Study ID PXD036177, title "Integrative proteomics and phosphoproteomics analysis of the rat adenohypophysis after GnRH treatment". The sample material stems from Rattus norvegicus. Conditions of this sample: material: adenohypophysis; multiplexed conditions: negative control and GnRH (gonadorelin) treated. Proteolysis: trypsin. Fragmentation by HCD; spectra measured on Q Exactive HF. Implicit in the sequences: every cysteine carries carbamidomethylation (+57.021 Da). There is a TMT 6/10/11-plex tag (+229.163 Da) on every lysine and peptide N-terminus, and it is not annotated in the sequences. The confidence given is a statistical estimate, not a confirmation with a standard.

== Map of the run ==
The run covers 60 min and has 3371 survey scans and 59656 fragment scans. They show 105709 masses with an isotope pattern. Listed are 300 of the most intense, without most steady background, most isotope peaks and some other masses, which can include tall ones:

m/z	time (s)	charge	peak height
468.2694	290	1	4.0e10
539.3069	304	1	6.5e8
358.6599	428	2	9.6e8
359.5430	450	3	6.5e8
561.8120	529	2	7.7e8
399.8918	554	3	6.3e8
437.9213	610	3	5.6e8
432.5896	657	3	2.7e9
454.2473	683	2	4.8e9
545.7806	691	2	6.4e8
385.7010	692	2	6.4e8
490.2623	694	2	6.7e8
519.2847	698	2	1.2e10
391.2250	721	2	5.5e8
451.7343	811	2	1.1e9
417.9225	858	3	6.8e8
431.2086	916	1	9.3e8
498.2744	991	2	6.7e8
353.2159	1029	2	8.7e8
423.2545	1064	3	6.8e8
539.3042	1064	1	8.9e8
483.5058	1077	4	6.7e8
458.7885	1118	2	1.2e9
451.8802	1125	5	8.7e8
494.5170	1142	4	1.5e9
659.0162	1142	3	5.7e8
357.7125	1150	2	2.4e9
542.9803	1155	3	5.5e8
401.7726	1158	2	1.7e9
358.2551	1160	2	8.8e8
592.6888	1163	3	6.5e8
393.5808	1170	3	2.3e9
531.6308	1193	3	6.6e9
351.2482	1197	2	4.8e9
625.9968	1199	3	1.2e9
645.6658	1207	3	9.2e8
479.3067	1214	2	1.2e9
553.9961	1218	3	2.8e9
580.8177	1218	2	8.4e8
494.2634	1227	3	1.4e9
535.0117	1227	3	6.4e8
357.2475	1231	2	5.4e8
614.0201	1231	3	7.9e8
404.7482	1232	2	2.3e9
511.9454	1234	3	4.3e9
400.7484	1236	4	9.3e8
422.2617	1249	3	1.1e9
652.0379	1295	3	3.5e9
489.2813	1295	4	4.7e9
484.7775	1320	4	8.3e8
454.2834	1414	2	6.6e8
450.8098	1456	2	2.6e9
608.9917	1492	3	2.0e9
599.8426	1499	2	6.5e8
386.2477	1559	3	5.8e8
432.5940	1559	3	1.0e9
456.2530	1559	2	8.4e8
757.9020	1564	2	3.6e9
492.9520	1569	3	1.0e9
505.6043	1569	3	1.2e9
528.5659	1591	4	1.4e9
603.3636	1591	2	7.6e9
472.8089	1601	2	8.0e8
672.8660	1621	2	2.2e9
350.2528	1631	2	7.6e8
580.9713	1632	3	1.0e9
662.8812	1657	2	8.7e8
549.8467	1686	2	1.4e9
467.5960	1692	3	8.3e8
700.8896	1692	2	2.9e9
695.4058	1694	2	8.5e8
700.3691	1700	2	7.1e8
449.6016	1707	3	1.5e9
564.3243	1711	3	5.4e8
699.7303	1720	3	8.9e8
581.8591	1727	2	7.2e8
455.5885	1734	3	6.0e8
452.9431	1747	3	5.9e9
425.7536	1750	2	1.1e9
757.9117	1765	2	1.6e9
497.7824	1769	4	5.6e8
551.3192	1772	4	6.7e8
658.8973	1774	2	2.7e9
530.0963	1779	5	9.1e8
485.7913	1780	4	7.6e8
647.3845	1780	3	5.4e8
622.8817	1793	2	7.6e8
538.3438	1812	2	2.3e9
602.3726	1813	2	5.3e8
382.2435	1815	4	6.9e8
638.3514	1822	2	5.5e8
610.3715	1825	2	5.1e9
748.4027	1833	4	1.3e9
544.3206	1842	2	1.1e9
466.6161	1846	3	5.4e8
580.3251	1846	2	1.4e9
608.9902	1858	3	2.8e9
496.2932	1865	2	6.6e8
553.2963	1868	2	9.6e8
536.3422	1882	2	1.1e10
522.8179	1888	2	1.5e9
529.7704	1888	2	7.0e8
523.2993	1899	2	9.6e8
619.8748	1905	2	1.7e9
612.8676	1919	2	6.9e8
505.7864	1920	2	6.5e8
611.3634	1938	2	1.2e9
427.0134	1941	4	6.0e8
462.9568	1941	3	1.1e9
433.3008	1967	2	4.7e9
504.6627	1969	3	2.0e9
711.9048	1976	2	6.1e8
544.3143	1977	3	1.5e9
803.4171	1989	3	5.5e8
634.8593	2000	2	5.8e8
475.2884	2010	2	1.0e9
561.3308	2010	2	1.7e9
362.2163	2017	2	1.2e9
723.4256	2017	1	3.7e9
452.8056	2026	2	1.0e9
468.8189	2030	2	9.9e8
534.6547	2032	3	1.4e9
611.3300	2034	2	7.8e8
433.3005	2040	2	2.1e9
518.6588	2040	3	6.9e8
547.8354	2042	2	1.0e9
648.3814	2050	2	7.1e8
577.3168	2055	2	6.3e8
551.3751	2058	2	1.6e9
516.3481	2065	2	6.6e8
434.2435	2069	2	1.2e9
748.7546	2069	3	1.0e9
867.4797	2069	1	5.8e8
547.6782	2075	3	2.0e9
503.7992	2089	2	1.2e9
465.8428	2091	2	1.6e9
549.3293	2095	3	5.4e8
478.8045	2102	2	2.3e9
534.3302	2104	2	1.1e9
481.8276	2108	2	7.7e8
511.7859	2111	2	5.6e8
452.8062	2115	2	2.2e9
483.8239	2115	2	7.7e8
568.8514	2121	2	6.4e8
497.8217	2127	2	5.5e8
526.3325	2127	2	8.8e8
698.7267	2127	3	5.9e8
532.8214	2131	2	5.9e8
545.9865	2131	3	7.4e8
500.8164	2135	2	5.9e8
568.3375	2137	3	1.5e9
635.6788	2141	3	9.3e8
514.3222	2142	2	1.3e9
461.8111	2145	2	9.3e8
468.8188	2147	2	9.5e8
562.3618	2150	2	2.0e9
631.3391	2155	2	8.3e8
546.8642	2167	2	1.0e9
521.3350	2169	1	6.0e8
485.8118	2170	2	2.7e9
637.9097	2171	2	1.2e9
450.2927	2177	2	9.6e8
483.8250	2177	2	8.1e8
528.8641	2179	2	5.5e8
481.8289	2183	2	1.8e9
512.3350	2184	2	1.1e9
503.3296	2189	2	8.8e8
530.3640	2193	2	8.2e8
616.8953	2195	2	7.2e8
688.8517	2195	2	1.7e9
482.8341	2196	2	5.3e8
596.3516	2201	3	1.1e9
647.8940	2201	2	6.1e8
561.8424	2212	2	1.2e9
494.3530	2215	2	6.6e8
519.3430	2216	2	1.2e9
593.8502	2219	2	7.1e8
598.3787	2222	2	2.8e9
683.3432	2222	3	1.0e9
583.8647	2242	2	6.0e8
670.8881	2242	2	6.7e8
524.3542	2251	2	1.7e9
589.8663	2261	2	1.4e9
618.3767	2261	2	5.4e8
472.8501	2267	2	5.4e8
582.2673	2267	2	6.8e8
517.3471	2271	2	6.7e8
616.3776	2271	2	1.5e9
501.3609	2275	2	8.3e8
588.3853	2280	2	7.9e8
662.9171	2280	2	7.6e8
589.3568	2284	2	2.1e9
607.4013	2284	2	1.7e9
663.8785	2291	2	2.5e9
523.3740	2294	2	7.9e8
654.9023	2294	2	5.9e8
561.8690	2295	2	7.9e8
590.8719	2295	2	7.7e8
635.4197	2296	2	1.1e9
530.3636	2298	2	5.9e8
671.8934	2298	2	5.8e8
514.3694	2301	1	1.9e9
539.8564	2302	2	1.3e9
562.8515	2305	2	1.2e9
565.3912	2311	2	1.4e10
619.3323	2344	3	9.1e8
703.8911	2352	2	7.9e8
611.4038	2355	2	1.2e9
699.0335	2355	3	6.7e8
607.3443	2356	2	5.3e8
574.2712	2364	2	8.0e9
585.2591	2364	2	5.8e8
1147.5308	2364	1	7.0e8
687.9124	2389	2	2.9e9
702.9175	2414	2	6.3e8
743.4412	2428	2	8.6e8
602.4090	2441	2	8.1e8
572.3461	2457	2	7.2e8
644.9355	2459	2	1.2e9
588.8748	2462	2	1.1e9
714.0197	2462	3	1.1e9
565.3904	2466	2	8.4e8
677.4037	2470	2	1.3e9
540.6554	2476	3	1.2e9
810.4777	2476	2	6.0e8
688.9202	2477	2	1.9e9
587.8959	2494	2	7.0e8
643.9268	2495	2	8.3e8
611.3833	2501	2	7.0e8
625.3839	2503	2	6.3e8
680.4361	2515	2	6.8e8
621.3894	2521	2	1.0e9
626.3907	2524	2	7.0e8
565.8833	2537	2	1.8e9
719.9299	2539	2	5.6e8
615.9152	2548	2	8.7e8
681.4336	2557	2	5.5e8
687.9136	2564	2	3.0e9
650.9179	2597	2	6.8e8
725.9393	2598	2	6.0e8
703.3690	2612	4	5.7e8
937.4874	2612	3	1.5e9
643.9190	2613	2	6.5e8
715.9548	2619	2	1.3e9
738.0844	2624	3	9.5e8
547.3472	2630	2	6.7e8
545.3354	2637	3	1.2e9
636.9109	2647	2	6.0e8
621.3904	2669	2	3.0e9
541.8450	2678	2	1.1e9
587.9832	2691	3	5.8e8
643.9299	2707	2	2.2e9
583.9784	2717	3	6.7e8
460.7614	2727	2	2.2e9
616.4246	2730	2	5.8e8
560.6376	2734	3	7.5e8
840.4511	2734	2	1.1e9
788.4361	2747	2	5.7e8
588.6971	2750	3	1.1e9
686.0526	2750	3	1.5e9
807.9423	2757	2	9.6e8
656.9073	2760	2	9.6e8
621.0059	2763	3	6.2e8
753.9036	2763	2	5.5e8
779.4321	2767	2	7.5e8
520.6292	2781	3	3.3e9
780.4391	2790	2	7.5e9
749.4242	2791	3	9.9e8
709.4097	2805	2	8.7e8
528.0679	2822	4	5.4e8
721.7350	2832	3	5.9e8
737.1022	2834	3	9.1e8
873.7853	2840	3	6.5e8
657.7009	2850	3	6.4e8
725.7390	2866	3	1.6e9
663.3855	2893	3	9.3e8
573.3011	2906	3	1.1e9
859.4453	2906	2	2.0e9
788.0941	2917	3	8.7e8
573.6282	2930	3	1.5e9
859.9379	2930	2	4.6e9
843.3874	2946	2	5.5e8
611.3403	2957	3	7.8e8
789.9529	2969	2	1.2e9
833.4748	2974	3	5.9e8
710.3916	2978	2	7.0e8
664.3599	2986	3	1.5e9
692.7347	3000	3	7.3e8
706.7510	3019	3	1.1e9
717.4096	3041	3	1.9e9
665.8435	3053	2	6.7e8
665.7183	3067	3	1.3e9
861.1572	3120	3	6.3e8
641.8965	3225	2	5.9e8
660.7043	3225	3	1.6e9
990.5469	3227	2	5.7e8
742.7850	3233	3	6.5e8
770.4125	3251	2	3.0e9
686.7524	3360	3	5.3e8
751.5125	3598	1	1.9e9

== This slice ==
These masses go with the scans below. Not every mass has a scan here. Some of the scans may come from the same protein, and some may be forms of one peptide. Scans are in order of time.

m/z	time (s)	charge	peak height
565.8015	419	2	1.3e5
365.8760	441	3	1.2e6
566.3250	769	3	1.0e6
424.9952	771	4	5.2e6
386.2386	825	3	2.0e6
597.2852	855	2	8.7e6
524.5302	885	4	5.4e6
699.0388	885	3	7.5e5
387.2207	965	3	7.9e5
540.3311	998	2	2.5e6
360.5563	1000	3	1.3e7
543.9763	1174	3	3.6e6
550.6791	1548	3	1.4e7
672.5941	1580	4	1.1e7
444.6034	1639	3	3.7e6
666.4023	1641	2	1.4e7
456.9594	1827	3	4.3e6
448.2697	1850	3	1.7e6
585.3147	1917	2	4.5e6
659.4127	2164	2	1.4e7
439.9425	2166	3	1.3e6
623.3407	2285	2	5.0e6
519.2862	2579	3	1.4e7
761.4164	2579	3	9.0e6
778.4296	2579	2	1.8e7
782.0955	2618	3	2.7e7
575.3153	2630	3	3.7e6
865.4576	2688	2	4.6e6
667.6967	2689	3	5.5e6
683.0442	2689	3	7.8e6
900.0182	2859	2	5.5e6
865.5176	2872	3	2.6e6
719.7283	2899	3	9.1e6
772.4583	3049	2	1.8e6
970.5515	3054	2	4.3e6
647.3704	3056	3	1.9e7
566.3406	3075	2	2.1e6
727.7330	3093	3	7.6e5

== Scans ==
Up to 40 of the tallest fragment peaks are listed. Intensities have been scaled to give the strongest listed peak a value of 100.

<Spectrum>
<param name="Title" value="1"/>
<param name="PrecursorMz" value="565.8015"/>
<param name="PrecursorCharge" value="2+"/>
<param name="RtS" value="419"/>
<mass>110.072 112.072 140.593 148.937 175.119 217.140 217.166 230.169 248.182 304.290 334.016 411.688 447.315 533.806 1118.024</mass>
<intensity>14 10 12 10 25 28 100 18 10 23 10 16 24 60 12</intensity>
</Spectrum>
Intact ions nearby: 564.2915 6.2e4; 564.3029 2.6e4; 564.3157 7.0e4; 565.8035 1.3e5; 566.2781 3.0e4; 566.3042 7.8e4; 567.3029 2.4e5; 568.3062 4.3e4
Peaks accounted for: none made
Top hit: not identified

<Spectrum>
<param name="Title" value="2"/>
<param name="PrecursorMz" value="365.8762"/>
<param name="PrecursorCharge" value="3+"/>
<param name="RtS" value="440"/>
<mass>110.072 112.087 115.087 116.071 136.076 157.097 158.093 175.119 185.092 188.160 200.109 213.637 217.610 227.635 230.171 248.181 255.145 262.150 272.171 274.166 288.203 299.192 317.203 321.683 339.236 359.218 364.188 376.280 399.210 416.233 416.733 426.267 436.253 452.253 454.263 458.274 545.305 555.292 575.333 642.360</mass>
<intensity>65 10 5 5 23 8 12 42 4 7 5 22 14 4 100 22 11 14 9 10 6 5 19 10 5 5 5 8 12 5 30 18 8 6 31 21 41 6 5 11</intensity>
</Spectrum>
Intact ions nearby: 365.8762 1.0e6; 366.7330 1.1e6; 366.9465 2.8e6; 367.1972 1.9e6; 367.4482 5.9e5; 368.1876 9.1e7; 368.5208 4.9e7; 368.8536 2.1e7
Peaks accounted for: 175.119 = y1; 272.171 = y2; 458.274 = y4; 545.305 = y5; 642.360 = y6; 321.683 = y6++; 317.203 = b1; 454.263 = b2; 227.635 = b2++; 158.093 = y1-NH3; 255.145 = y2-NH3; 436.253 = b2-H2O; 452.253 = b7-H2O++; 426.267 = a2; 157.097 = PS-CO internal; 185.092 = PS internal; 110.072 = H immonium; 112.087 = R-NH3 immonium; 230.171 = whole tag
Top hit: SHPSSVPR
Assignment confidence: 99%
Protein: Progestin and adipoQ receptor family member 9 (Paqr9, A0ABK0LBD5)

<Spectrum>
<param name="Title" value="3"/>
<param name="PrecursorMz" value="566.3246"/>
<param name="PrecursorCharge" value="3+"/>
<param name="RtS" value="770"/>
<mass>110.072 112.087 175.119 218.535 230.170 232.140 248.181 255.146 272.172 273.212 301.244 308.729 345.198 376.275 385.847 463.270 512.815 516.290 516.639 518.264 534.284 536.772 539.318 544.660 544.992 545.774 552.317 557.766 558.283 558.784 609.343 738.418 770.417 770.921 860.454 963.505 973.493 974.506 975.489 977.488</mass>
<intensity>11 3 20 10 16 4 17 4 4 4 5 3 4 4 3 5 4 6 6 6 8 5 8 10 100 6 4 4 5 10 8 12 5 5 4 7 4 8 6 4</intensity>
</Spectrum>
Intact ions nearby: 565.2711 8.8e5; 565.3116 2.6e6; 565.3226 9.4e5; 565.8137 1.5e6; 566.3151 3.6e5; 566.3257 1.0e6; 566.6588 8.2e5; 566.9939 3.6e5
Peaks accounted for: 175.119 = y1; 609.343 = y5; 963.505 = y8; 544.992 = precursor-CH4SO+++; 110.072 = H immonium; 112.087 = R-NH3 immonium; 230.170 = whole tag
Top hit: M[Oxidation]KPQEPIHSR
Assignment confidence: 90%
Protein: Phosphatidylinositol-3,5-bisphosphate 3-phosphatase MTMR2 (Mtmr2, A6JN73)

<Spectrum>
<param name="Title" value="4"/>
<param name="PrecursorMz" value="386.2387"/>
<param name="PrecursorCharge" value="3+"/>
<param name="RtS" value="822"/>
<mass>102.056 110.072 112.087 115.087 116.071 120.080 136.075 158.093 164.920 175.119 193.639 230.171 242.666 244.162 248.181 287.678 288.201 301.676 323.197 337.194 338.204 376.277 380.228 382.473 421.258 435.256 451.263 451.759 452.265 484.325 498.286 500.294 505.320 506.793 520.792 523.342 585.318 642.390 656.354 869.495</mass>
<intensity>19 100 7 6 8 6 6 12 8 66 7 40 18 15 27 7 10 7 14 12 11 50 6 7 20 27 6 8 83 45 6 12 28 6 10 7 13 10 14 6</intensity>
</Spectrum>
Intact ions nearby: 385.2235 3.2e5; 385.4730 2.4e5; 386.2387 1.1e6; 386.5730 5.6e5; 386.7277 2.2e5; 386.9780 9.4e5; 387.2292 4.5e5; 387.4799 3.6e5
Peaks accounted for: 175.119 = y1; 288.201 = y2; 484.325 = y4; 242.666 = y4++; 642.390 = y6; 193.639 = b1++; 301.676 = b3++; 337.194 = b4++; 869.495 = b6; 435.256 = b6++; 158.093 = y1-NH3; 498.286 = b2-NH3; 585.318 = b3-NH3; 656.354 = b4-NH3; 380.228 = precursor-H2O+++; 102.056 = E immonium; 112.087 = R-NH3 immonium; 230.171 = whole tag
Top hit: RESAPVIR
Assignment confidence: 99%
Protein: KN motif and ankyrin repeat domains 4 (Kank4, D4A6X3)

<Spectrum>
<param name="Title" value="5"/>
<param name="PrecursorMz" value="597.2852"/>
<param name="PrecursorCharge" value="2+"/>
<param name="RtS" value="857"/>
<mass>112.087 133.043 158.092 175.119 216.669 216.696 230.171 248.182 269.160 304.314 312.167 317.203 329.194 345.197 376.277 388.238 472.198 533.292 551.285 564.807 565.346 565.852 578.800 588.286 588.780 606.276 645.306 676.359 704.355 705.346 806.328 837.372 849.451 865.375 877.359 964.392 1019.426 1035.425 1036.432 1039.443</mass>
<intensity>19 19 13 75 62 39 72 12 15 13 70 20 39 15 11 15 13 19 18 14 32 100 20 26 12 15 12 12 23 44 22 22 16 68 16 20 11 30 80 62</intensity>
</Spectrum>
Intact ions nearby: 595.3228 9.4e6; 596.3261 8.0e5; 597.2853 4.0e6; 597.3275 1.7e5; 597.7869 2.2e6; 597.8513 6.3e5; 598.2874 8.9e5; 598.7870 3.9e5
Peaks accounted for: 175.119 = y1; 329.194 = y3; 588.286 = y5; 877.359 = y7; 317.203 = b1; 606.276 = b3; 705.346 = b4; 865.375 = b5; 158.092 = y1-NH3; 312.167 = y3-NH3; 472.198 = y4-NH3; 112.087 = R-NH3 immonium; 133.043 = C(cam) immonium; 230.171 = whole tag
Top hit: SCEVCPGR
Assignment confidence: 95%
Protein: Folliculin (Flcn, Q76JQ2)

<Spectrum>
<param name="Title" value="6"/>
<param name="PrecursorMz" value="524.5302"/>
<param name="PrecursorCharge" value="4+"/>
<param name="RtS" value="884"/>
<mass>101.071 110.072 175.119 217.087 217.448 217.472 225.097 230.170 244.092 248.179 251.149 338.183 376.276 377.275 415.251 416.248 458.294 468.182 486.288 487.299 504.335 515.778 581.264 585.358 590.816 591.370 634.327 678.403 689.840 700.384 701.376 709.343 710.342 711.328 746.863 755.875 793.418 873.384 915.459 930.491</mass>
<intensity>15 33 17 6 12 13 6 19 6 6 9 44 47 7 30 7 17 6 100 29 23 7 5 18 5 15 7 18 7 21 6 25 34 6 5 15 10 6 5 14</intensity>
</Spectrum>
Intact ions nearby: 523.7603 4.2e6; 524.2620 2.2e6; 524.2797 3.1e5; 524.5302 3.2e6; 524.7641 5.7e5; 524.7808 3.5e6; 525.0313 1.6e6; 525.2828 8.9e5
Peaks accounted for: 376.276 = y1; 504.335 = y2; 591.370 = y3; 678.403 = y4; 793.418 = y5; 930.491 = y6; 590.816 = y8++; 634.327 = y9++; 755.875 = y11++; 415.251 = b2; 486.288 = b3; 585.358 = b4; 700.384 = b5; 915.459 = b7; 709.343 = b11++; 487.299 = y2-NH3; 689.840 = y10-NH3++; 746.863 = y11-H2O++; 458.294 = a3; 225.097 = SH internal; 244.092 = DQ internal; 251.149 = HL internal; 338.183 = SHL internal; 468.182 = DQSH internal; 101.071 = Q immonium; 110.072 = H immonium; 230.170 = whole tag
Top hit: ANAVDQSHLHDSSQK
Assignment confidence: 99%
Protein: Phosphoinositide 3-kinase regulatory subunit 4 (Pik3r4, P0C0R5)

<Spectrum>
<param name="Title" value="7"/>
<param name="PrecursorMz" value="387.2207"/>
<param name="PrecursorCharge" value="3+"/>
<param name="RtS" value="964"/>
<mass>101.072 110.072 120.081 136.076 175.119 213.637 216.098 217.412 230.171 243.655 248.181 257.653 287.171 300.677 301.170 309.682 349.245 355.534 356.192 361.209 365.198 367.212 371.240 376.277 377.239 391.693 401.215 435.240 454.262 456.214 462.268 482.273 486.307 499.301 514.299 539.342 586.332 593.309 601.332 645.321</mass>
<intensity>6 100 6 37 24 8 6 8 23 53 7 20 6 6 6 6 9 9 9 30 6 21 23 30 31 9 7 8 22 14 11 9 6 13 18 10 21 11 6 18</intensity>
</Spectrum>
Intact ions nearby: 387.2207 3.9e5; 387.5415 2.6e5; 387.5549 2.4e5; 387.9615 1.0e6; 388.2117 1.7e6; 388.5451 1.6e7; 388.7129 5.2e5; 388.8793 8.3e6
Peaks accounted for: 175.119 = y1; 462.268 = y4; 593.309 = y5; 454.262 = b2; 539.342 = a3; 110.072 = H immonium; 230.171 = whole tag
Top hit: SHLMSTVR
Assignment confidence: 99%
Protein: Folliculin (Flcn, Q76JQ2)

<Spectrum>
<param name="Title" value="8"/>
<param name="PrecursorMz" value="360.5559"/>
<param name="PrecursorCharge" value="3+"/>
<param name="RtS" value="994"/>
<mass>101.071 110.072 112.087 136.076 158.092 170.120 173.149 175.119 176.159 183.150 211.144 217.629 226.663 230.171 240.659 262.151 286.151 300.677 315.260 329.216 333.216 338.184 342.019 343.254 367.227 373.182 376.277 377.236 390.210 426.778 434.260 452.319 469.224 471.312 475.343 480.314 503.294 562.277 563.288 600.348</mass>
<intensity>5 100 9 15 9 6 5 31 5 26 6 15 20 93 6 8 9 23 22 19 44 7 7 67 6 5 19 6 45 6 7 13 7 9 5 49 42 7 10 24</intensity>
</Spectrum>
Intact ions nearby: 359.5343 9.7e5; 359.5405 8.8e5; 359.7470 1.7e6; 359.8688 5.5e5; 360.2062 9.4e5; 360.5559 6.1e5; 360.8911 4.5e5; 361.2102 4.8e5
Peaks accounted for: 175.119 = y1; 262.151 = y2; 390.210 = y3; 503.294 = y4; 600.348 = y5; 300.677 = y5++; 343.254 = b1; 480.314 = b2; 240.659 = b2++; 158.092 = y1-NH3; 373.182 = y3-NH3; 315.260 = a1; 452.319 = a2; 183.150 = PL-CO internal; 211.144 = PL internal; 101.071 = Q immonium; 110.072 = H immonium; 112.087 = R-NH3 immonium; 230.171 = whole tag
Top hit: IHPLQSR
Assignment confidence: 99%
Protein: Phosphoinositide 3-kinase regulatory subunit 4 (Pik3r4, P0C0R5)

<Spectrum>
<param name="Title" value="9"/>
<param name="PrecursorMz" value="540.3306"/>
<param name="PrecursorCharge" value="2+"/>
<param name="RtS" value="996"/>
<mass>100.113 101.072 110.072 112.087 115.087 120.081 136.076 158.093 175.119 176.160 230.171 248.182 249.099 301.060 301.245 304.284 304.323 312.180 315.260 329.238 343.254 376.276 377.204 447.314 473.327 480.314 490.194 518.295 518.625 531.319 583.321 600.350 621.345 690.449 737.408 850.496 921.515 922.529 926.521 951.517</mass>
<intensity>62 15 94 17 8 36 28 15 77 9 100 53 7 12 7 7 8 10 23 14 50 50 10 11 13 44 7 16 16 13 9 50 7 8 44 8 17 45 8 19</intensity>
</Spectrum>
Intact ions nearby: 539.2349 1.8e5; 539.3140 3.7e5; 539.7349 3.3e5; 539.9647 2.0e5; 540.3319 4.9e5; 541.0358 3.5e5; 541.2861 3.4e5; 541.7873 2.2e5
Same neutral mass as scan 8, in a different charge state and at about the same time. The peaks in common include that scan's b1, b2, y1 and y5.
Peaks accounted for: 175.119 = y1; 600.350 = y5; 737.408 = y6; 343.254 = b1; 480.314 = b2; 690.449 = b4; 158.093 = y1-NH3; 583.321 = y5-NH3; 315.260 = a1; 531.319 = precursor-H2O++; 101.072 = Q immonium; 110.072 = H immonium; 112.087 = R-NH3 immonium; 230.171 = whole tag
Top hit: IHPLQSR
Assignment confidence: 90%
Protein: Phosphoinositide 3-kinase regulatory subunit 4 (Pik3r4, P0C0R5)

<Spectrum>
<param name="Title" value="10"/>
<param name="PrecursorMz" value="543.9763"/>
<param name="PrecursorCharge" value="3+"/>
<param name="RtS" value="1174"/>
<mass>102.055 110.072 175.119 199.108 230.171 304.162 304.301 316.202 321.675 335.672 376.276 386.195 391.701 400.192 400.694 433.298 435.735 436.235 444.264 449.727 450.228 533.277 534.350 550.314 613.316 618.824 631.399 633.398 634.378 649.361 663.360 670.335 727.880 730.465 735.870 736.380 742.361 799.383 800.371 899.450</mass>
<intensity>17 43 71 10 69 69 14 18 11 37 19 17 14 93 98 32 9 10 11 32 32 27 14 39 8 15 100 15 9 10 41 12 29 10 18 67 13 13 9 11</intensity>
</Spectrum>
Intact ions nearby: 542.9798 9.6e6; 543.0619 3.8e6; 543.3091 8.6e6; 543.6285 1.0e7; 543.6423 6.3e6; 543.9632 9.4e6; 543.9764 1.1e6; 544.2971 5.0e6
Peaks accounted for: 376.276 = y1; 433.298 = y2; 534.350 = y3; 631.399 = y4; 316.202 = y4++; 730.465 = y5; 533.277 = b3; 670.335 = b4; 335.672 = b4++; 799.383 = b5; 400.192 = b5++; 449.727 = b6++; 102.055 = E immonium; 110.072 = H immonium; 230.171 = whole tag; 400.694 = b5++ isotope; 450.228 = b6++ isotope
Top hit: TSDHEVVPTGK via the M+2 peak
Assignment confidence: 99%
Protein: Phosphoinositide 3-kinase regulatory subunit 4 (Pik3r4, P0C0R5)

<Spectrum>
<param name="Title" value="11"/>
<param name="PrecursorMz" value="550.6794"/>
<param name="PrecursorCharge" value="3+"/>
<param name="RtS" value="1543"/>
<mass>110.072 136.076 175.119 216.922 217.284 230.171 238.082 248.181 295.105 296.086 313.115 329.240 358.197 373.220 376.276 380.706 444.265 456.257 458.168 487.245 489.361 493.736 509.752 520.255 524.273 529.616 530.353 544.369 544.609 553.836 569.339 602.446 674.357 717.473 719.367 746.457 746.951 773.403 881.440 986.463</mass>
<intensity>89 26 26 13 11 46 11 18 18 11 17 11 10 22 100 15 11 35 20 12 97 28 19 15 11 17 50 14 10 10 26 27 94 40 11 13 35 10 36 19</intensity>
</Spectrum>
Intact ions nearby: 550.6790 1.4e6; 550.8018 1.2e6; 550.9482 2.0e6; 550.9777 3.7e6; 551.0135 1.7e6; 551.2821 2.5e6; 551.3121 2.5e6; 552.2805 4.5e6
Peaks accounted for: 376.276 = y1; 544.369 = y3; 553.836 = b6++; 230.171 = whole tag
Top hit: TFSPSKPAK
Assignment confidence: 90%
Protein: CCZ1 homolog, vacuolar protein trafficking and biogenesis associated (Ccz1, A0A0G2JUB1)

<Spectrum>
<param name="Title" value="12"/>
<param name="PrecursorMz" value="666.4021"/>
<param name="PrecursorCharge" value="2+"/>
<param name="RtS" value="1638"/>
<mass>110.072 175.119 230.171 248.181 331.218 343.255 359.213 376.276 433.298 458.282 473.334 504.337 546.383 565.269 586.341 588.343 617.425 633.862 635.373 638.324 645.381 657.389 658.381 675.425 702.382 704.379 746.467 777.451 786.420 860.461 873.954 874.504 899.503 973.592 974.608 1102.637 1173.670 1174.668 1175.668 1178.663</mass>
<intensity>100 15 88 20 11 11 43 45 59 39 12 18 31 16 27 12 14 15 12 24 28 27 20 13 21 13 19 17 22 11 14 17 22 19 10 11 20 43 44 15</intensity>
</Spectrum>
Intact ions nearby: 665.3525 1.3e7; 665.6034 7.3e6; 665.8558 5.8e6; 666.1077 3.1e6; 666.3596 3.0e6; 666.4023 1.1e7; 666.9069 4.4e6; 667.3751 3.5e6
Peaks accounted for: 376.276 = y1; 433.298 = y2; 546.383 = y3; 675.425 = y4; 746.467 = y5; 973.592 = y7; 359.213 = b1; 458.282 = b2; 586.341 = b3; 786.420 = b5; 899.503 = b6; 331.218 = a1; 230.171 = whole tag
Top hit: EVQAEIGK
Assignment confidence: 99%
Protein: E3 ubiquitin-protein ligase BRE1B (Rnf40, Q8CJB9)

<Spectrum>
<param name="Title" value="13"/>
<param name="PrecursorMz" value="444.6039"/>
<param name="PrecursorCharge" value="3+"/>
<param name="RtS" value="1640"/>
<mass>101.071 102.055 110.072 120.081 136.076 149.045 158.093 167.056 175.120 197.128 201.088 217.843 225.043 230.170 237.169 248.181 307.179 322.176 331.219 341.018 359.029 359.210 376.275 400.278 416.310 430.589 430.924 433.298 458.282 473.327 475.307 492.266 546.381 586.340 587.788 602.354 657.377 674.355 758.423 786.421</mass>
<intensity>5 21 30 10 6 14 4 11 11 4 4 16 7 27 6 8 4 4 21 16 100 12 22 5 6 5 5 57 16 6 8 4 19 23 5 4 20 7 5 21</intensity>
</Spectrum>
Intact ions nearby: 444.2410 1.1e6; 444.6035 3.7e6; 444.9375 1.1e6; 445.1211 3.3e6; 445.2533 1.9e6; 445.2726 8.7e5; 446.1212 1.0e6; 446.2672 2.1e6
Same neutral mass as scan 12, at another charge and at about the same time. Recurring here: scan 12's b1, b2, b3, b5, y1, y2 and y3.
Peaks accounted for: 376.275 = y1; 433.298 = y2; 546.381 = y3; 359.210 = b1; 458.282 = b2; 586.340 = b3; 657.377 = b4; 786.421 = b5; 331.219 = a1; 758.423 = a5; 101.071 = Q immonium; 102.055 = E immonium; 230.170 = whole tag
Top hit: EVQAEIGK
Assignment confidence: 99%
Protein: E3 ubiquitin-protein ligase BRE1B (Rnf40, Q8CJB9)

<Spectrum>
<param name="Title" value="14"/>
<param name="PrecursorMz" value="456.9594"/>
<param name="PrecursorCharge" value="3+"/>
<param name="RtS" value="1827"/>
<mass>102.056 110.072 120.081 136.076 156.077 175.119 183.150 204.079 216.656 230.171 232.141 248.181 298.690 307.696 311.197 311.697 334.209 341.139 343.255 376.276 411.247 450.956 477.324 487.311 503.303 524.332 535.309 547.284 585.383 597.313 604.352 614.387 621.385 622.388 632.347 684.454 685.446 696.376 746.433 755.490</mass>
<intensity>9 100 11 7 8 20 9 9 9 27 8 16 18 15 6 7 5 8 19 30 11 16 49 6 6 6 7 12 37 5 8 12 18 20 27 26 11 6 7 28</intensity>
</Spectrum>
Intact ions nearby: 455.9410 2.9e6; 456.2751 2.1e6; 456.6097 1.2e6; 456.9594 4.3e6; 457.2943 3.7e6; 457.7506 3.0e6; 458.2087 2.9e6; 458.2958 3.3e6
Peaks accounted for: 376.276 = y1; 477.324 = y2; 614.387 = y3; 307.696 = y3++; 343.255 = b1; 585.383 = b3; 684.454 = b4; 755.490 = b5; 298.690 = y3-H2O++; 334.209 = y4-H2O++; 450.956 = precursor-H2O+++; 102.056 = E immonium; 110.072 = H immonium; 230.171 = whole tag
Top hit: ILEVAHTK
Assignment confidence: 99%
Protein: Chromodomain-helicase-DNA-binding protein 6 (Chd6, D3ZA12)
Likely co-fragmented peptide: SVSELPIVHR (3+, m/z 455.94): 175.119 = y1; 411.247 = y3; 503.303 = b3; 524.332 = y4; 621.385 = y5; 632.347 = b4

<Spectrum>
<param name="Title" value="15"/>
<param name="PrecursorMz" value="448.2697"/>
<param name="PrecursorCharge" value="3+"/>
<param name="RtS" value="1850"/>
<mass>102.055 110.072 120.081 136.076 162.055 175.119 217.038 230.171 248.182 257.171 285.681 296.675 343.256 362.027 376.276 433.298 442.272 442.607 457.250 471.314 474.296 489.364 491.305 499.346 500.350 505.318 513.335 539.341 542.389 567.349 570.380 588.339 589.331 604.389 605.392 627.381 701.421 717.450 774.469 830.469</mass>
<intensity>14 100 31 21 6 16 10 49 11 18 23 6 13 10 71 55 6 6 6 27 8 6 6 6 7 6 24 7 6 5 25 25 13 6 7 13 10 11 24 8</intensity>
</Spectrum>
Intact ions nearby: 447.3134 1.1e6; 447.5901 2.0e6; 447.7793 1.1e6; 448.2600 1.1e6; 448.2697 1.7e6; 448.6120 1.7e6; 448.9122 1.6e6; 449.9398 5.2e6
Peaks accounted for: 376.276 = y1; 513.335 = y2; 257.171 = y2++; 343.256 = b1; 474.296 = b2; 588.339 = b3; 701.421 = b4; 830.469 = b5; 102.055 = E immonium; 110.072 = H immonium; 230.171 = whole tag
Top hit: LMNLEHK
Assignment confidence: 99%
Protein: a variant or close relative of Chromodomain-helicase-DNA-binding protein 6 (Chd6, D3ZA12)

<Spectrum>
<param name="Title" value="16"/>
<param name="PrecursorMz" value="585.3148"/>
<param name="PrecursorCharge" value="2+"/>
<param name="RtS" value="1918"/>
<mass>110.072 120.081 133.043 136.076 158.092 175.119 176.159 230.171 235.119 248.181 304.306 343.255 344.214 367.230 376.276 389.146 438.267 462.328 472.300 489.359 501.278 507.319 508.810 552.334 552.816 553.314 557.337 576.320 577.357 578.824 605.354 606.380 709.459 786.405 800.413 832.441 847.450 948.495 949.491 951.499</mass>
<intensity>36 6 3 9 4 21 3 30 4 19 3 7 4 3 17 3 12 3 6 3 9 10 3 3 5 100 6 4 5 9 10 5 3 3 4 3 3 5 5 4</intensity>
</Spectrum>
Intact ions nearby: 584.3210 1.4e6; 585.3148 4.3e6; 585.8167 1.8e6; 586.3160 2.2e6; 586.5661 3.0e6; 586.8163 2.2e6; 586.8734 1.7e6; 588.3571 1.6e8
Peaks accounted for: 175.119 = y1; 343.255 = b1; 605.354 = b3; 158.092 = y1-NH3; 501.278 = y5-CH4SO; 832.441 = b6-CH4SO; 462.328 = a2; 577.357 = a3; 553.314 = precursor-CH4SO++; 120.081 = F immonium; 230.171 = whole tag
Top hit: LFDM[Oxidation]SGVR
Assignment confidence: 90%
Protein: WD repeat-containing protein 37 (Wdr37, A0ABK0LE87)

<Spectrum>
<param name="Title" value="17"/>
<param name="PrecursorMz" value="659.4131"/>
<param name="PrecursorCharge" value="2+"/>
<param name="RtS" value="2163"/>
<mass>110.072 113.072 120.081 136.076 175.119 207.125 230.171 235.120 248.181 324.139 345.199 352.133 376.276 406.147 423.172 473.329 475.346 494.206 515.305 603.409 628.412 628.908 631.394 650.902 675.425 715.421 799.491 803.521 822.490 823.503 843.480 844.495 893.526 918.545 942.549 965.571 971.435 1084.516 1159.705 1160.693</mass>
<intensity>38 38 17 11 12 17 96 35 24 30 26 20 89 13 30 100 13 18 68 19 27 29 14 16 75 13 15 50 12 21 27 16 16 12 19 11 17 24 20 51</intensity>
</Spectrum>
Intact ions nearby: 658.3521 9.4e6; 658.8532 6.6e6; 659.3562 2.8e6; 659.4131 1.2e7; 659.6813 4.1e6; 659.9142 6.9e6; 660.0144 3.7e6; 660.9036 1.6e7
Peaks accounted for: 376.276 = y1; 475.346 = y2; 603.409 = y3; 803.521 = y5; 918.545 = y6; 515.305 = b3; 715.421 = b5; 843.480 = b6; 942.549 = b7; 650.902 = precursor-NH3++; 230.171 = whole tag
Top hit: GLDSLQVK
Assignment confidence: 98%
Protein: Family with sequence similarity 185, member A (Fam185a, A0A8I6A565)

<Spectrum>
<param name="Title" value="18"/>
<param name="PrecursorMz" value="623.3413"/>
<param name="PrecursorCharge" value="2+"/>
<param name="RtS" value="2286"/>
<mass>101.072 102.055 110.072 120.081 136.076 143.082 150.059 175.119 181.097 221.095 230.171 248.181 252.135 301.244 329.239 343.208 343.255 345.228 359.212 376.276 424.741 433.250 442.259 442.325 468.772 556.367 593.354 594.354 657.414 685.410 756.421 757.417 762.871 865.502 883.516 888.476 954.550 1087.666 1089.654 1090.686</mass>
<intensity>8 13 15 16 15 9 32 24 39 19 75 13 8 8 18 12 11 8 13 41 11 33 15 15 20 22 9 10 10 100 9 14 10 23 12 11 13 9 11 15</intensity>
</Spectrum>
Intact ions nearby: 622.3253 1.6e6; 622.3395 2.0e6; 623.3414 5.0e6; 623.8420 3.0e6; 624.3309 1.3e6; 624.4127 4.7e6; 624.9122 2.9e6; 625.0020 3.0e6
Peaks accounted for: 150.059 = y1; 221.095 = y2; 329.239 = b1; 442.325 = b2; 556.367 = b3; 685.410 = b4; 883.516 = b6; 954.550 = b7; 865.502 = b6-H2O; 301.244 = a1; 657.414 = a4; 102.055 = E immonium; 230.171 = whole tag
Top hit: VINEPTAAAM
Assignment confidence: 99%
Protein: Heat shock 70 kDa protein 13 (Hspa13, O35162)

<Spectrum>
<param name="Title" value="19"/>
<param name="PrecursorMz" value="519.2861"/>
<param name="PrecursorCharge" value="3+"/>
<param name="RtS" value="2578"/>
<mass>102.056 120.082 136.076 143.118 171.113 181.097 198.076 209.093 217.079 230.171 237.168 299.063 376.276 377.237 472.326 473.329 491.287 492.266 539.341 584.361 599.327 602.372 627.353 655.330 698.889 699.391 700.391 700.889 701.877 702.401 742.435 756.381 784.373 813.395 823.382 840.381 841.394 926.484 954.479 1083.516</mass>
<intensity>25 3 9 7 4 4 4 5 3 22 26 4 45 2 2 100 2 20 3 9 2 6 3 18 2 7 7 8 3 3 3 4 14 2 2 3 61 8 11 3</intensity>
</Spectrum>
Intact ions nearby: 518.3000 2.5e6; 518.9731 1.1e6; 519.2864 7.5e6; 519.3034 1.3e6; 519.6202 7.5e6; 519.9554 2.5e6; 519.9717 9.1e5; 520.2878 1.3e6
Peaks accounted for: 376.276 = y1; 473.329 = y2; 237.168 = y2++; 602.372 = y3; 377.237 = b1; 492.266 = b2; 655.330 = b3; 784.373 = b4; 841.394 = b5; 954.479 = b6; 1083.516 = b7; 584.361 = y3-H2O; 823.382 = b5-H2O; 756.381 = a4; 813.395 = a5; 926.484 = a6; 143.118 = GL-CO internal; 171.113 = GL internal; 102.056 = E immonium; 120.082 = F immonium; 136.076 = Y immonium; 230.171 = whole tag
Top hit: FDYEGLEPK
Assignment confidence: 99%
Protein: Phosphoglucomutase 5 (Pgm5, A0A8I6AHF8)

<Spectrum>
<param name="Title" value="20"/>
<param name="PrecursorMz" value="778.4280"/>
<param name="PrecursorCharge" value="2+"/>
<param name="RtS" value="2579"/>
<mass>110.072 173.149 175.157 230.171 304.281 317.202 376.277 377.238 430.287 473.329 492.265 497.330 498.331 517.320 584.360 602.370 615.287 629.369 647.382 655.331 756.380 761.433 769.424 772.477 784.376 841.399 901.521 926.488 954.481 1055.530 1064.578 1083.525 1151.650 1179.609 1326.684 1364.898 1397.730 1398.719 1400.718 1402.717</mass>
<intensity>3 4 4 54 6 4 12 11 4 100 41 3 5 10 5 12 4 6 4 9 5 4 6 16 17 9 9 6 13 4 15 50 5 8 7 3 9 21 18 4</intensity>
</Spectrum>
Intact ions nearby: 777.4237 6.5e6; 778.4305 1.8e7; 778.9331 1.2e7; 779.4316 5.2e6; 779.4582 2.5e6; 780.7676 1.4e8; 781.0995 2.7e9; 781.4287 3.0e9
The same neutral mass as scan 19, at another charge and at about the same time. Shared peaks include that scan's b3, b4, b5, b6, b7, y1, y2 and y3.
Peaks accounted for: 376.277 = y1; 473.329 = y2; 602.370 = y3; 772.477 = y5; 901.521 = y6; 1064.578 = y7; 1179.609 = y8; 377.238 = b1; 492.265 = b2; 655.331 = b3; 784.376 = b4; 841.399 = b5; 954.481 = b6; 1083.525 = b7; 584.360 = y3-H2O; 756.380 = a4; 926.488 = a6; 1055.530 = a7; 769.424 = precursor-H2O++; 230.171 = whole tag
Top hit: FDYEGLEPK
Assignment confidence: 99%
Protein: Phosphoglucomutase 5 (Pgm5, A0A8I6AHF8)

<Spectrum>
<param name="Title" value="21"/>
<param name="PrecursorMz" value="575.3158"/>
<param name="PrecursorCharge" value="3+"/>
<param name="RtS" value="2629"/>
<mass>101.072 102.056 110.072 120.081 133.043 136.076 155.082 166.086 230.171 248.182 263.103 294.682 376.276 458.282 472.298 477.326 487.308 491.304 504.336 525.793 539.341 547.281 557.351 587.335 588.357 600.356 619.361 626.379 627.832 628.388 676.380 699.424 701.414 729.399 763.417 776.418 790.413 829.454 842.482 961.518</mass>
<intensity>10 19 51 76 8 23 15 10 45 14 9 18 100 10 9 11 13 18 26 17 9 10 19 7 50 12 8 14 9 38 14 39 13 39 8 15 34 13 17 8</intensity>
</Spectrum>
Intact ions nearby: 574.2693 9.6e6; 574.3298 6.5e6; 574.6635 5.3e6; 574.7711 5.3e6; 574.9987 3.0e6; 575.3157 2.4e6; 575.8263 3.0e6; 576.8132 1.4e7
Peaks accounted for: 376.276 = y1; 504.336 = y2; 619.361 = y3; 676.380 = y4; 763.417 = y5; 458.282 = b2; 557.351 = b3; 628.388 = b4; 699.424 = b5; 961.518 = b7; 487.308 = y2-NH3; 539.341 = b3-H2O; 263.103 = FD internal; 101.072 = Q immonium; 120.081 = F immonium; 230.171 = whole tag
Top hit: DLVAAFDSGDQK
Assignment confidence: 99%
Protein: LisH domain-containing protein ARMC9 (Armc9, A1A5P5)

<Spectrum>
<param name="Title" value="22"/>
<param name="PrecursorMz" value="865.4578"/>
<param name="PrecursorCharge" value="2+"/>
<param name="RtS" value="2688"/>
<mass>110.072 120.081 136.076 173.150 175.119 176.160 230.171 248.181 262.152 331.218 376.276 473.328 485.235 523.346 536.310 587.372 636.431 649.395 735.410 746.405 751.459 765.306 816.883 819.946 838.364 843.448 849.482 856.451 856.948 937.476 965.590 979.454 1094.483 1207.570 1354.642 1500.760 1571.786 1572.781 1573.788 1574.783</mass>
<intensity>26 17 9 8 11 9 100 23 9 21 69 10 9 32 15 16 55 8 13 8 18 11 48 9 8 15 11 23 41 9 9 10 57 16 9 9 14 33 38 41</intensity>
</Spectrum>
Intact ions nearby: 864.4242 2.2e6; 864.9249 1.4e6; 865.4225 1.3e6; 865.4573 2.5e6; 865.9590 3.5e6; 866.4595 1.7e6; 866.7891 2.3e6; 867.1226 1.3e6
Peaks accounted for: 376.276 = y1; 523.346 = y2; 636.431 = y3; 751.459 = y4; 965.590 = y6; 331.218 = b1; 979.454 = b6; 1094.483 = b7; 1207.570 = b8; 1354.642 = b9; 856.451 = precursor-H2O++; 856.948 = precursor-NH3++; 120.081 = F immonium; 230.171 = whole tag
Top hit: TCNCTLDIFK
Assignment confidence: 99%
Protein: Brefeldin A-inhibited guanine nucleotide-exchange protein 1 (Arfgef1, D4A631)

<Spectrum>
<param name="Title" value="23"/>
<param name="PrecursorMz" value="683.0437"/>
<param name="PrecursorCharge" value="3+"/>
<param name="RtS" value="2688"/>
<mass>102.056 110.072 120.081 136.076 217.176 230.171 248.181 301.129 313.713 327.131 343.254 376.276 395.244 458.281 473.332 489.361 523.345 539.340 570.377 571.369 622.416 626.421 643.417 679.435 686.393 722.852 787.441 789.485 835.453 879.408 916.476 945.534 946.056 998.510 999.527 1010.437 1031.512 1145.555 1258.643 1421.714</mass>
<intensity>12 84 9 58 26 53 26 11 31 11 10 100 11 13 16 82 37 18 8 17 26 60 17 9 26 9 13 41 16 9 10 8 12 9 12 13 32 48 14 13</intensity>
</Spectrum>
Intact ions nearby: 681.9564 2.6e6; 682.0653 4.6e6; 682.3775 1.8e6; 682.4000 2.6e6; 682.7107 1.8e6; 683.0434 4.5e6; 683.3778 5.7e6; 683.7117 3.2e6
Peaks accounted for: 376.276 = y1; 489.361 = y2; 626.421 = y3; 313.713 = y3++; 789.485 = y4; 395.244 = y4++; 343.254 = b1; 458.281 = b2; 571.369 = b3; 686.393 = b4; 787.441 = b5; 916.476 = b6; 1031.512 = b7; 1145.555 = b8; 1258.643 = b9; 1421.714 = b10; 301.129 = YH internal; 102.056 = E immonium; 110.072 = H immonium; 136.076 = Y immonium; 230.171 = whole tag
Top hit: IDLDTEDNIYHLK
Assignment confidence: 99%
Protein: Oxysterol-binding protein (Osbpl7, A0ABK0L2K0)

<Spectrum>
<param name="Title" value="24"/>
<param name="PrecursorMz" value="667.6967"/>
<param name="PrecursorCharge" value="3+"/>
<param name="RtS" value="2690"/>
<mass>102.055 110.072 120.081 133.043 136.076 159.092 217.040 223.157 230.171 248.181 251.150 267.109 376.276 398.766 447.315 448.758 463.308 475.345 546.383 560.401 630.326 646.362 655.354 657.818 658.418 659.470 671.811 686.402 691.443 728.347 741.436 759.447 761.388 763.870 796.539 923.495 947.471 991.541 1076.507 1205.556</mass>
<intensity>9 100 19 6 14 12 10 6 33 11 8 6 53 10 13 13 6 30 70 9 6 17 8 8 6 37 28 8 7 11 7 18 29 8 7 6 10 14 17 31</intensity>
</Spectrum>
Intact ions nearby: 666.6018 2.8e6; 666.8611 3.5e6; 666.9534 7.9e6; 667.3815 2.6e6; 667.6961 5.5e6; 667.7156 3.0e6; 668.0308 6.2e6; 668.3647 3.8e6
Peaks accounted for: 376.276 = y1; 475.345 = y2; 546.383 = y3; 659.470 = y4; 398.766 = y5++; 646.362 = b4; 761.388 = b5; 947.471 = b6; 1076.507 = b7; 1205.556 = b8; 671.811 = b9++; 728.347 = b10++; 763.870 = b11++; 223.157 = HL-CO internal; 251.150 = HL internal; 267.109 = EH internal; 102.055 = E immonium; 110.072 = H immonium; 159.092 = W immonium; 230.171 = whole tag
Top hit: SLTN[Deamidated]DWEEHLAVK
Assignment confidence: 95%
Protein: Heat shock protein HSP 90-alpha (Hsp90aa1, P82995)

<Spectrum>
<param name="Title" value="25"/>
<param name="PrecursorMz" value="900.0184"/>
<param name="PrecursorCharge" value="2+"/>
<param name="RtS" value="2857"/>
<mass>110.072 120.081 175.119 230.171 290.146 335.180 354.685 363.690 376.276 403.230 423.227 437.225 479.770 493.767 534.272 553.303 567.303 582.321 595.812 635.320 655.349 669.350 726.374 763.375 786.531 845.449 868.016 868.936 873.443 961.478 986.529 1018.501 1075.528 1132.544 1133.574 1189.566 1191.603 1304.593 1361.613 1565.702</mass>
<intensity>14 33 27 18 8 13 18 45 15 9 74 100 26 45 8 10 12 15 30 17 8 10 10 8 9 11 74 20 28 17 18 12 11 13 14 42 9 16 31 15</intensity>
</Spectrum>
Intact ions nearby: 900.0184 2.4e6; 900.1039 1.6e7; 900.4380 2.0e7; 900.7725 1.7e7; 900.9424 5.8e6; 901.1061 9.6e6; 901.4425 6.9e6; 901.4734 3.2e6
Peaks accounted for: 376.276 = y1; 786.531 = y5; 868.016 = precursor-CH4SO++; 120.081 = F immonium; 230.171 = whole tag
Top hit: TMGVM[Oxidation]FTPLTVK
Assignment confidence: 40%
Other contenders: TM[Oxidation]GVMFTPLTVK 20%; TSFLEGTLRRSFR 5%; something unlisted 35%
Protein: Eukaryotic translation initiation factor 3 subunit F (Eif3f, D4AC36), if the peptide is right
Likely co-fragmented peptide: TNHSGFLFGFGDGGGGPTQTMLDR (3+, m/z 900.10): 175.119 = y1; 290.146 = y2; 403.230 = y3; 534.272 = y4; 582.321 = b3; 635.320 = y5; 669.350 = b4; 726.374 = b5; 763.375 = y6; 873.443 = b6; 961.478 = y8; 986.529 = b7; 1018.501 = y9; 1132.544 = y11; 1189.566 = y12; 1304.593 = y13; 1361.613 = y14; 1565.702 = y16

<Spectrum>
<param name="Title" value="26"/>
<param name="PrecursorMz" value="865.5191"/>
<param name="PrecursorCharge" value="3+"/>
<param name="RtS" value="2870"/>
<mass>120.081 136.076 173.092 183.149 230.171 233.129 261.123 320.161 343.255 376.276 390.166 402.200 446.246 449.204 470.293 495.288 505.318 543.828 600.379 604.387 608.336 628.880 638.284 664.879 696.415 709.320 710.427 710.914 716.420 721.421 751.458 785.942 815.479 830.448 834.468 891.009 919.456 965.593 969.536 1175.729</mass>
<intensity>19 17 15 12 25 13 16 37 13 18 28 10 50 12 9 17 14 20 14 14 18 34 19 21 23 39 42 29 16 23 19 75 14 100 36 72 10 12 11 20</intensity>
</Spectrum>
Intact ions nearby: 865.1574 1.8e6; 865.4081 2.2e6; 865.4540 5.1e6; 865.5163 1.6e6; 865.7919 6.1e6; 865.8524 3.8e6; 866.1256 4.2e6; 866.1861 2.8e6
Peaks accounted for: 376.276 = y1; 505.318 = y2; 604.387 = y3; 751.458 = y4; 965.593 = y6; 1175.729 = y8; 470.293 = b4++; 543.828 = b5++; 628.880 = b7++; 815.479 = b10++; 120.081 = F immonium; 136.076 = Y immonium; 230.171 = whole tag
Top hit: KHSQFIGYPITLFVEK
Assignment confidence: 99%
Protein: Heat shock protein HSP 90-alpha (Hsp90aa1, P82995)

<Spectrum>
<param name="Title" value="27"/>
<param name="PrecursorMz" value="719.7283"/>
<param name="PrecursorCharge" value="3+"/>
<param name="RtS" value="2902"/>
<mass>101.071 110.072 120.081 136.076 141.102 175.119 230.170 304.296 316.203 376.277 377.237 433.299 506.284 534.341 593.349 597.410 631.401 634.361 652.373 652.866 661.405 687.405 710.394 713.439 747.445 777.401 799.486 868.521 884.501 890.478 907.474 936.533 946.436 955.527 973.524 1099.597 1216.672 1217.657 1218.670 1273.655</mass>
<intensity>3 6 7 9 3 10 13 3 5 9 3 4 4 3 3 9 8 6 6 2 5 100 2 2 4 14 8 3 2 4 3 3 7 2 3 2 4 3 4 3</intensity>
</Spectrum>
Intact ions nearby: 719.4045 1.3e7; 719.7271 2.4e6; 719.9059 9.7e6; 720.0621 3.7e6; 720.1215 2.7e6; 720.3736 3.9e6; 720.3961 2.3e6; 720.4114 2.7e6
Peaks accounted for: 376.277 = y1; 634.361 = y3; 747.445 = y4; 884.501 = y5; 955.527 = y6; 713.439 = b4; 1273.655 = b9; 101.071 = Q immonium; 110.072 = H immonium; 230.170 = whole tag
Top hit: IQELECTVAHLEEK
Assignment confidence: 90%
Protein: KN motif and ankyrin repeat domains 4 (Kank4, D4A6X3)

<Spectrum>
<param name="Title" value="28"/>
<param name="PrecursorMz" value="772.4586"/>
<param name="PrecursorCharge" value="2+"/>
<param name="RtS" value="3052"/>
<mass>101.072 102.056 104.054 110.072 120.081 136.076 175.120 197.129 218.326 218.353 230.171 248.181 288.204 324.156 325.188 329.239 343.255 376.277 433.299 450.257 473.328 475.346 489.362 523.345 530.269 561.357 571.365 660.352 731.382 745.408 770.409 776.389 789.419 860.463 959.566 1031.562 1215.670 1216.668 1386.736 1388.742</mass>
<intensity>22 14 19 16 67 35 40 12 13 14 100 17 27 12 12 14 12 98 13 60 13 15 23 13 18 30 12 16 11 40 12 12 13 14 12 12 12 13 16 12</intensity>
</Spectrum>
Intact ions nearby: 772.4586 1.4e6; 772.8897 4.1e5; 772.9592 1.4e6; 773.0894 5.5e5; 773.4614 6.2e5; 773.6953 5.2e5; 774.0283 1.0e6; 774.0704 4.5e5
Peaks accounted for: 175.120 = y1; 288.204 = y2; 860.463 = y7; 1215.670 = y10; 329.239 = b1; 571.365 = b3; 959.566 = b6; 101.072 = Q immonium; 102.056 = E immonium; 120.081 = F immonium; 230.171 = whole tag; 1216.668 = y10 isotope
Top hit: VLELFQPAELR
Assignment confidence: 99%
Protein: Hect domain and RLD 3 (Predicted), isoform CRA_a (Herc3, A6K140)

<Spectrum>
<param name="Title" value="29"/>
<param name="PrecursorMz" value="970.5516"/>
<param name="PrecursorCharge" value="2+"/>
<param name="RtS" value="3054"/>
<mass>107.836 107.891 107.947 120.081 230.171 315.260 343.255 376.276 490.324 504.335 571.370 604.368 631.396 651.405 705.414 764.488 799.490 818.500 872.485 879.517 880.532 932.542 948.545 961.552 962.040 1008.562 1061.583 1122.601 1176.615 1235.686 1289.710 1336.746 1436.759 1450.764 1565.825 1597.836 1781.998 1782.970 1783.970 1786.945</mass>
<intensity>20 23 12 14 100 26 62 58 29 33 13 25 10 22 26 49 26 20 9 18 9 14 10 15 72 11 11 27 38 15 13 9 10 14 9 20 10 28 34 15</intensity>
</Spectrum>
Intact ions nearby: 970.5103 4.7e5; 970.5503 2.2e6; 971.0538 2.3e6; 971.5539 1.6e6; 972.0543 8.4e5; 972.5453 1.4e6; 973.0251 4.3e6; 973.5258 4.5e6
Peaks accounted for: 376.276 = y1; 504.335 = y2; 651.405 = y3; 764.488 = y4; 879.517 = y5; 1008.562 = y6; 1122.601 = y7; 1235.686 = y8; 1336.746 = y9; 1450.764 = y10; 1597.836 = y11; 343.255 = b1; 490.324 = b2; 604.368 = b3; 705.414 = b4; 818.500 = b5; 932.542 = b6; 1061.583 = b7; 1176.615 = b8; 1436.759 = b10; 315.260 = a1; 961.552 = precursor-H2O++; 962.040 = precursor-NH3++; 120.081 = F immonium; 230.171 = whole tag
Top hit: LFNTLNEDLFQK
Assignment confidence: 99%
Protein: Heat shock 70 kDa protein 13 (Hspa13, O35162)

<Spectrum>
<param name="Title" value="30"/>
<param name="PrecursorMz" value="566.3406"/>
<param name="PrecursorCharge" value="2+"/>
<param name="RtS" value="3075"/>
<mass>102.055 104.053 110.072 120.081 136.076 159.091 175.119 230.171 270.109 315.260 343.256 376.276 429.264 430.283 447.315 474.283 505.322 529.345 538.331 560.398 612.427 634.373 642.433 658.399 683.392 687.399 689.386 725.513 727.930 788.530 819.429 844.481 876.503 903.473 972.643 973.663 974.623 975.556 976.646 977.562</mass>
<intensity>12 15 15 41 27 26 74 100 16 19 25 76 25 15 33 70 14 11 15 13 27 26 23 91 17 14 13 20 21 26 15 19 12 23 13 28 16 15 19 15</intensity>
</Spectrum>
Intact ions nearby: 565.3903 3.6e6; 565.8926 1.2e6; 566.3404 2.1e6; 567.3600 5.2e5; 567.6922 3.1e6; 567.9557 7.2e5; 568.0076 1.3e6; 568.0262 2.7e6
Peaks accounted for: 175.119 = y1; 474.283 = y3; 430.283 = b2; 658.399 = b4; 844.481 = b5; 159.091 = W immonium; 230.171 = whole tag
Top hit: SLLDWLR
Assignment confidence: 90%
Protein: Chromodomain-helicase-DNA-binding protein 6 (Chd6, D3ZA12)

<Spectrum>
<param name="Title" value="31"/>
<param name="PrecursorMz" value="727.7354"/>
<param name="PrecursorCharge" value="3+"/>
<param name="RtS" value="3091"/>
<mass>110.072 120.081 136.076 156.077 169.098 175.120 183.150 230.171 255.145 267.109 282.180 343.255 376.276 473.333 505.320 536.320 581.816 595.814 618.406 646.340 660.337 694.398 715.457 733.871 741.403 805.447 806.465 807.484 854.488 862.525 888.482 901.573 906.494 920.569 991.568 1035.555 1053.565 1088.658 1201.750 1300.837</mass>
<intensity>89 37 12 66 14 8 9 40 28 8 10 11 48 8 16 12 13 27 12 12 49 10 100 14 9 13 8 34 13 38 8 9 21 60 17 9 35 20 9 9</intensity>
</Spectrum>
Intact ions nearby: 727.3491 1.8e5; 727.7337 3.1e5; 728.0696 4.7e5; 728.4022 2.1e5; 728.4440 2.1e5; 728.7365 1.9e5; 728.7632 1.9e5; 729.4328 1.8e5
Peaks accounted for: 376.276 = y1; 505.320 = y2; 618.406 = y3; 715.457 = y4; 862.525 = y5; 991.568 = y6; 343.255 = b1; 805.447 = b4; 906.494 = b5; 1053.565 = b6; 595.814 = b7++; 660.337 = b8++; 733.871 = b9++; 888.482 = b5-H2O; 1035.555 = b6-H2O; 267.109 = HE internal; 110.072 = H immonium; 120.081 = F immonium; 230.171 = whole tag
Top hit: LFWETFHEFPLEK
Assignment confidence: 99%
Protein: Hect domain and RLD 3 (Predicted), isoform CRA_a (Herc3, A6K140)

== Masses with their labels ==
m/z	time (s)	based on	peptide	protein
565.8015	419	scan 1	not assigned	-
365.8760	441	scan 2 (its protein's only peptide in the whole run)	SHPSSVPR	Paqr9 (rests on one peptide)
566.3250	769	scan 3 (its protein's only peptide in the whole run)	M[Oxidation]KPQEPIHSR	Mtmr2 (rests on one peptide)
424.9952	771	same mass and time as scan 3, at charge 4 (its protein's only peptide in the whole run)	M[Oxidation]KPQEPIHSR	Mtmr2 (rests on one peptide)
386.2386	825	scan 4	RESAPVIR	Kank4
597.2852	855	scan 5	SCEVCPGR	Flcn
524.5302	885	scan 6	ANAVDQSHLHDSSQK	Pik3r4
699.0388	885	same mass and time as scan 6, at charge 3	ANAVDQSHLHDSSQK	Pik3r4
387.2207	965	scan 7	SHLMSTVR	Flcn
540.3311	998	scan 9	IHPLQSR	Pik3r4
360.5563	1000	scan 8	IHPLQSR	Pik3r4
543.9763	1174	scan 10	TSDHEVVPTGK via the M+2 peak	Pik3r4
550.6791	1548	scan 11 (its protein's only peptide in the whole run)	TFSPSKPAK	Ccz1 (rests on one peptide)
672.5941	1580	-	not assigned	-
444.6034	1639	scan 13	EVQAEIGK	Rnf40
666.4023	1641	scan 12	EVQAEIGK	Rnf40
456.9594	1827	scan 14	ILEVAHTK	Chd6
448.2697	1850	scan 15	LMNLEHK	a variant or close relative of Chd6
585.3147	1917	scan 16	LFDM[Oxidation]SGVR	Wdr37
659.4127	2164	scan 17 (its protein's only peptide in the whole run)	GLDSLQVK	Fam185a (rests on one peptide)
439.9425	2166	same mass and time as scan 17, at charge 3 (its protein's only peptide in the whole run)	GLDSLQVK	Fam185a (rests on one peptide)
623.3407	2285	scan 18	VINEPTAAAM	Hspa13
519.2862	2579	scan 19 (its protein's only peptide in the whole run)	FDYEGLEPK	Pgm5 (rests on one peptide)
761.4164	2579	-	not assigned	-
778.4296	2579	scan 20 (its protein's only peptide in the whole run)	FDYEGLEPK	Pgm5 (rests on one peptide)
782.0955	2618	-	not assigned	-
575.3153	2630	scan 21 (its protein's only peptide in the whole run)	DLVAAFDSGDQK	Armc9 (rests on one peptide)
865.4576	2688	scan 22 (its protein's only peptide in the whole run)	TCNCTLDIFK	Arfgef1 (rests on one peptide)
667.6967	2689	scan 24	SLTN[Deamidated]DWEEHLAVK	Hsp90aa1
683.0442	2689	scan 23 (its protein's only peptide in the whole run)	IDLDTEDNIYHLK	Osbpl7 (rests on one peptide)
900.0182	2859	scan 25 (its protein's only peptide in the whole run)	TMGVM[Oxidation]FTPLTVK (only a guess)	Eif3f, if the peptide is right (rests on one peptide)
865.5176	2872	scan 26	KHSQFIGYPITLFVEK	Hsp90aa1
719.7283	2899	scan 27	IQELECTVAHLEEK	Kank4
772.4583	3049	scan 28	VLELFQPAELR	Herc3
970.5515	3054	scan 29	LFNTLNEDLFQK	Hspa13
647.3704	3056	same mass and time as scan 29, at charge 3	LFNTLNEDLFQK	Hspa13
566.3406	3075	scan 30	SLLDWLR	Chd6
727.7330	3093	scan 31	LFWETFHEFPLEK	Herc3

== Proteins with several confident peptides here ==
- Scans 4 and 27: 2 peptides of KN motif and ankyrin repeat domains 4 (Kank4, D4A6X3). These scans cover residues 397-410 and 544-551 of its 1020 residues.
- Scans 5 and 7: 2 peptides of Folliculin (Flcn, Q76JQ2). These scans cover residues 130-137 and 563-570 of its 579 residues.
- Scans 6, 8, 9 and 10: 3 peptides of Phosphoinositide 3-kinase regulatory subunit 4 (Pik3r4, P0C0R5). These scans cover residues 802-816, 878-888 and 1082-1088 of its 1358 residues.
- Scans 14, 15 and 30: 3 peptides of Chromodomain-helicase-DNA-binding protein 6 (Chd6, D3ZA12) or of its close relatives.
- Scans 18 and 29: 2 peptides of Heat shock 70 kDa protein 13 (Hspa13, O35162). These scans cover residues 200-209 and 369-380 of its 471 residues.
- Scans 24 and 26: 2 peptides of Heat shock protein HSP 90-alpha (Hsp90aa1, P82995). These scans cover residues 209-224 and 316-328 of its 733 residues.
- Scans 28 and 31: 2 peptides of Hect domain and RLD 3 (Predicted), isoform CRA_a (Herc3, A6K140). These scans cover residues 921-931 and 964-976 of its 1050 residues.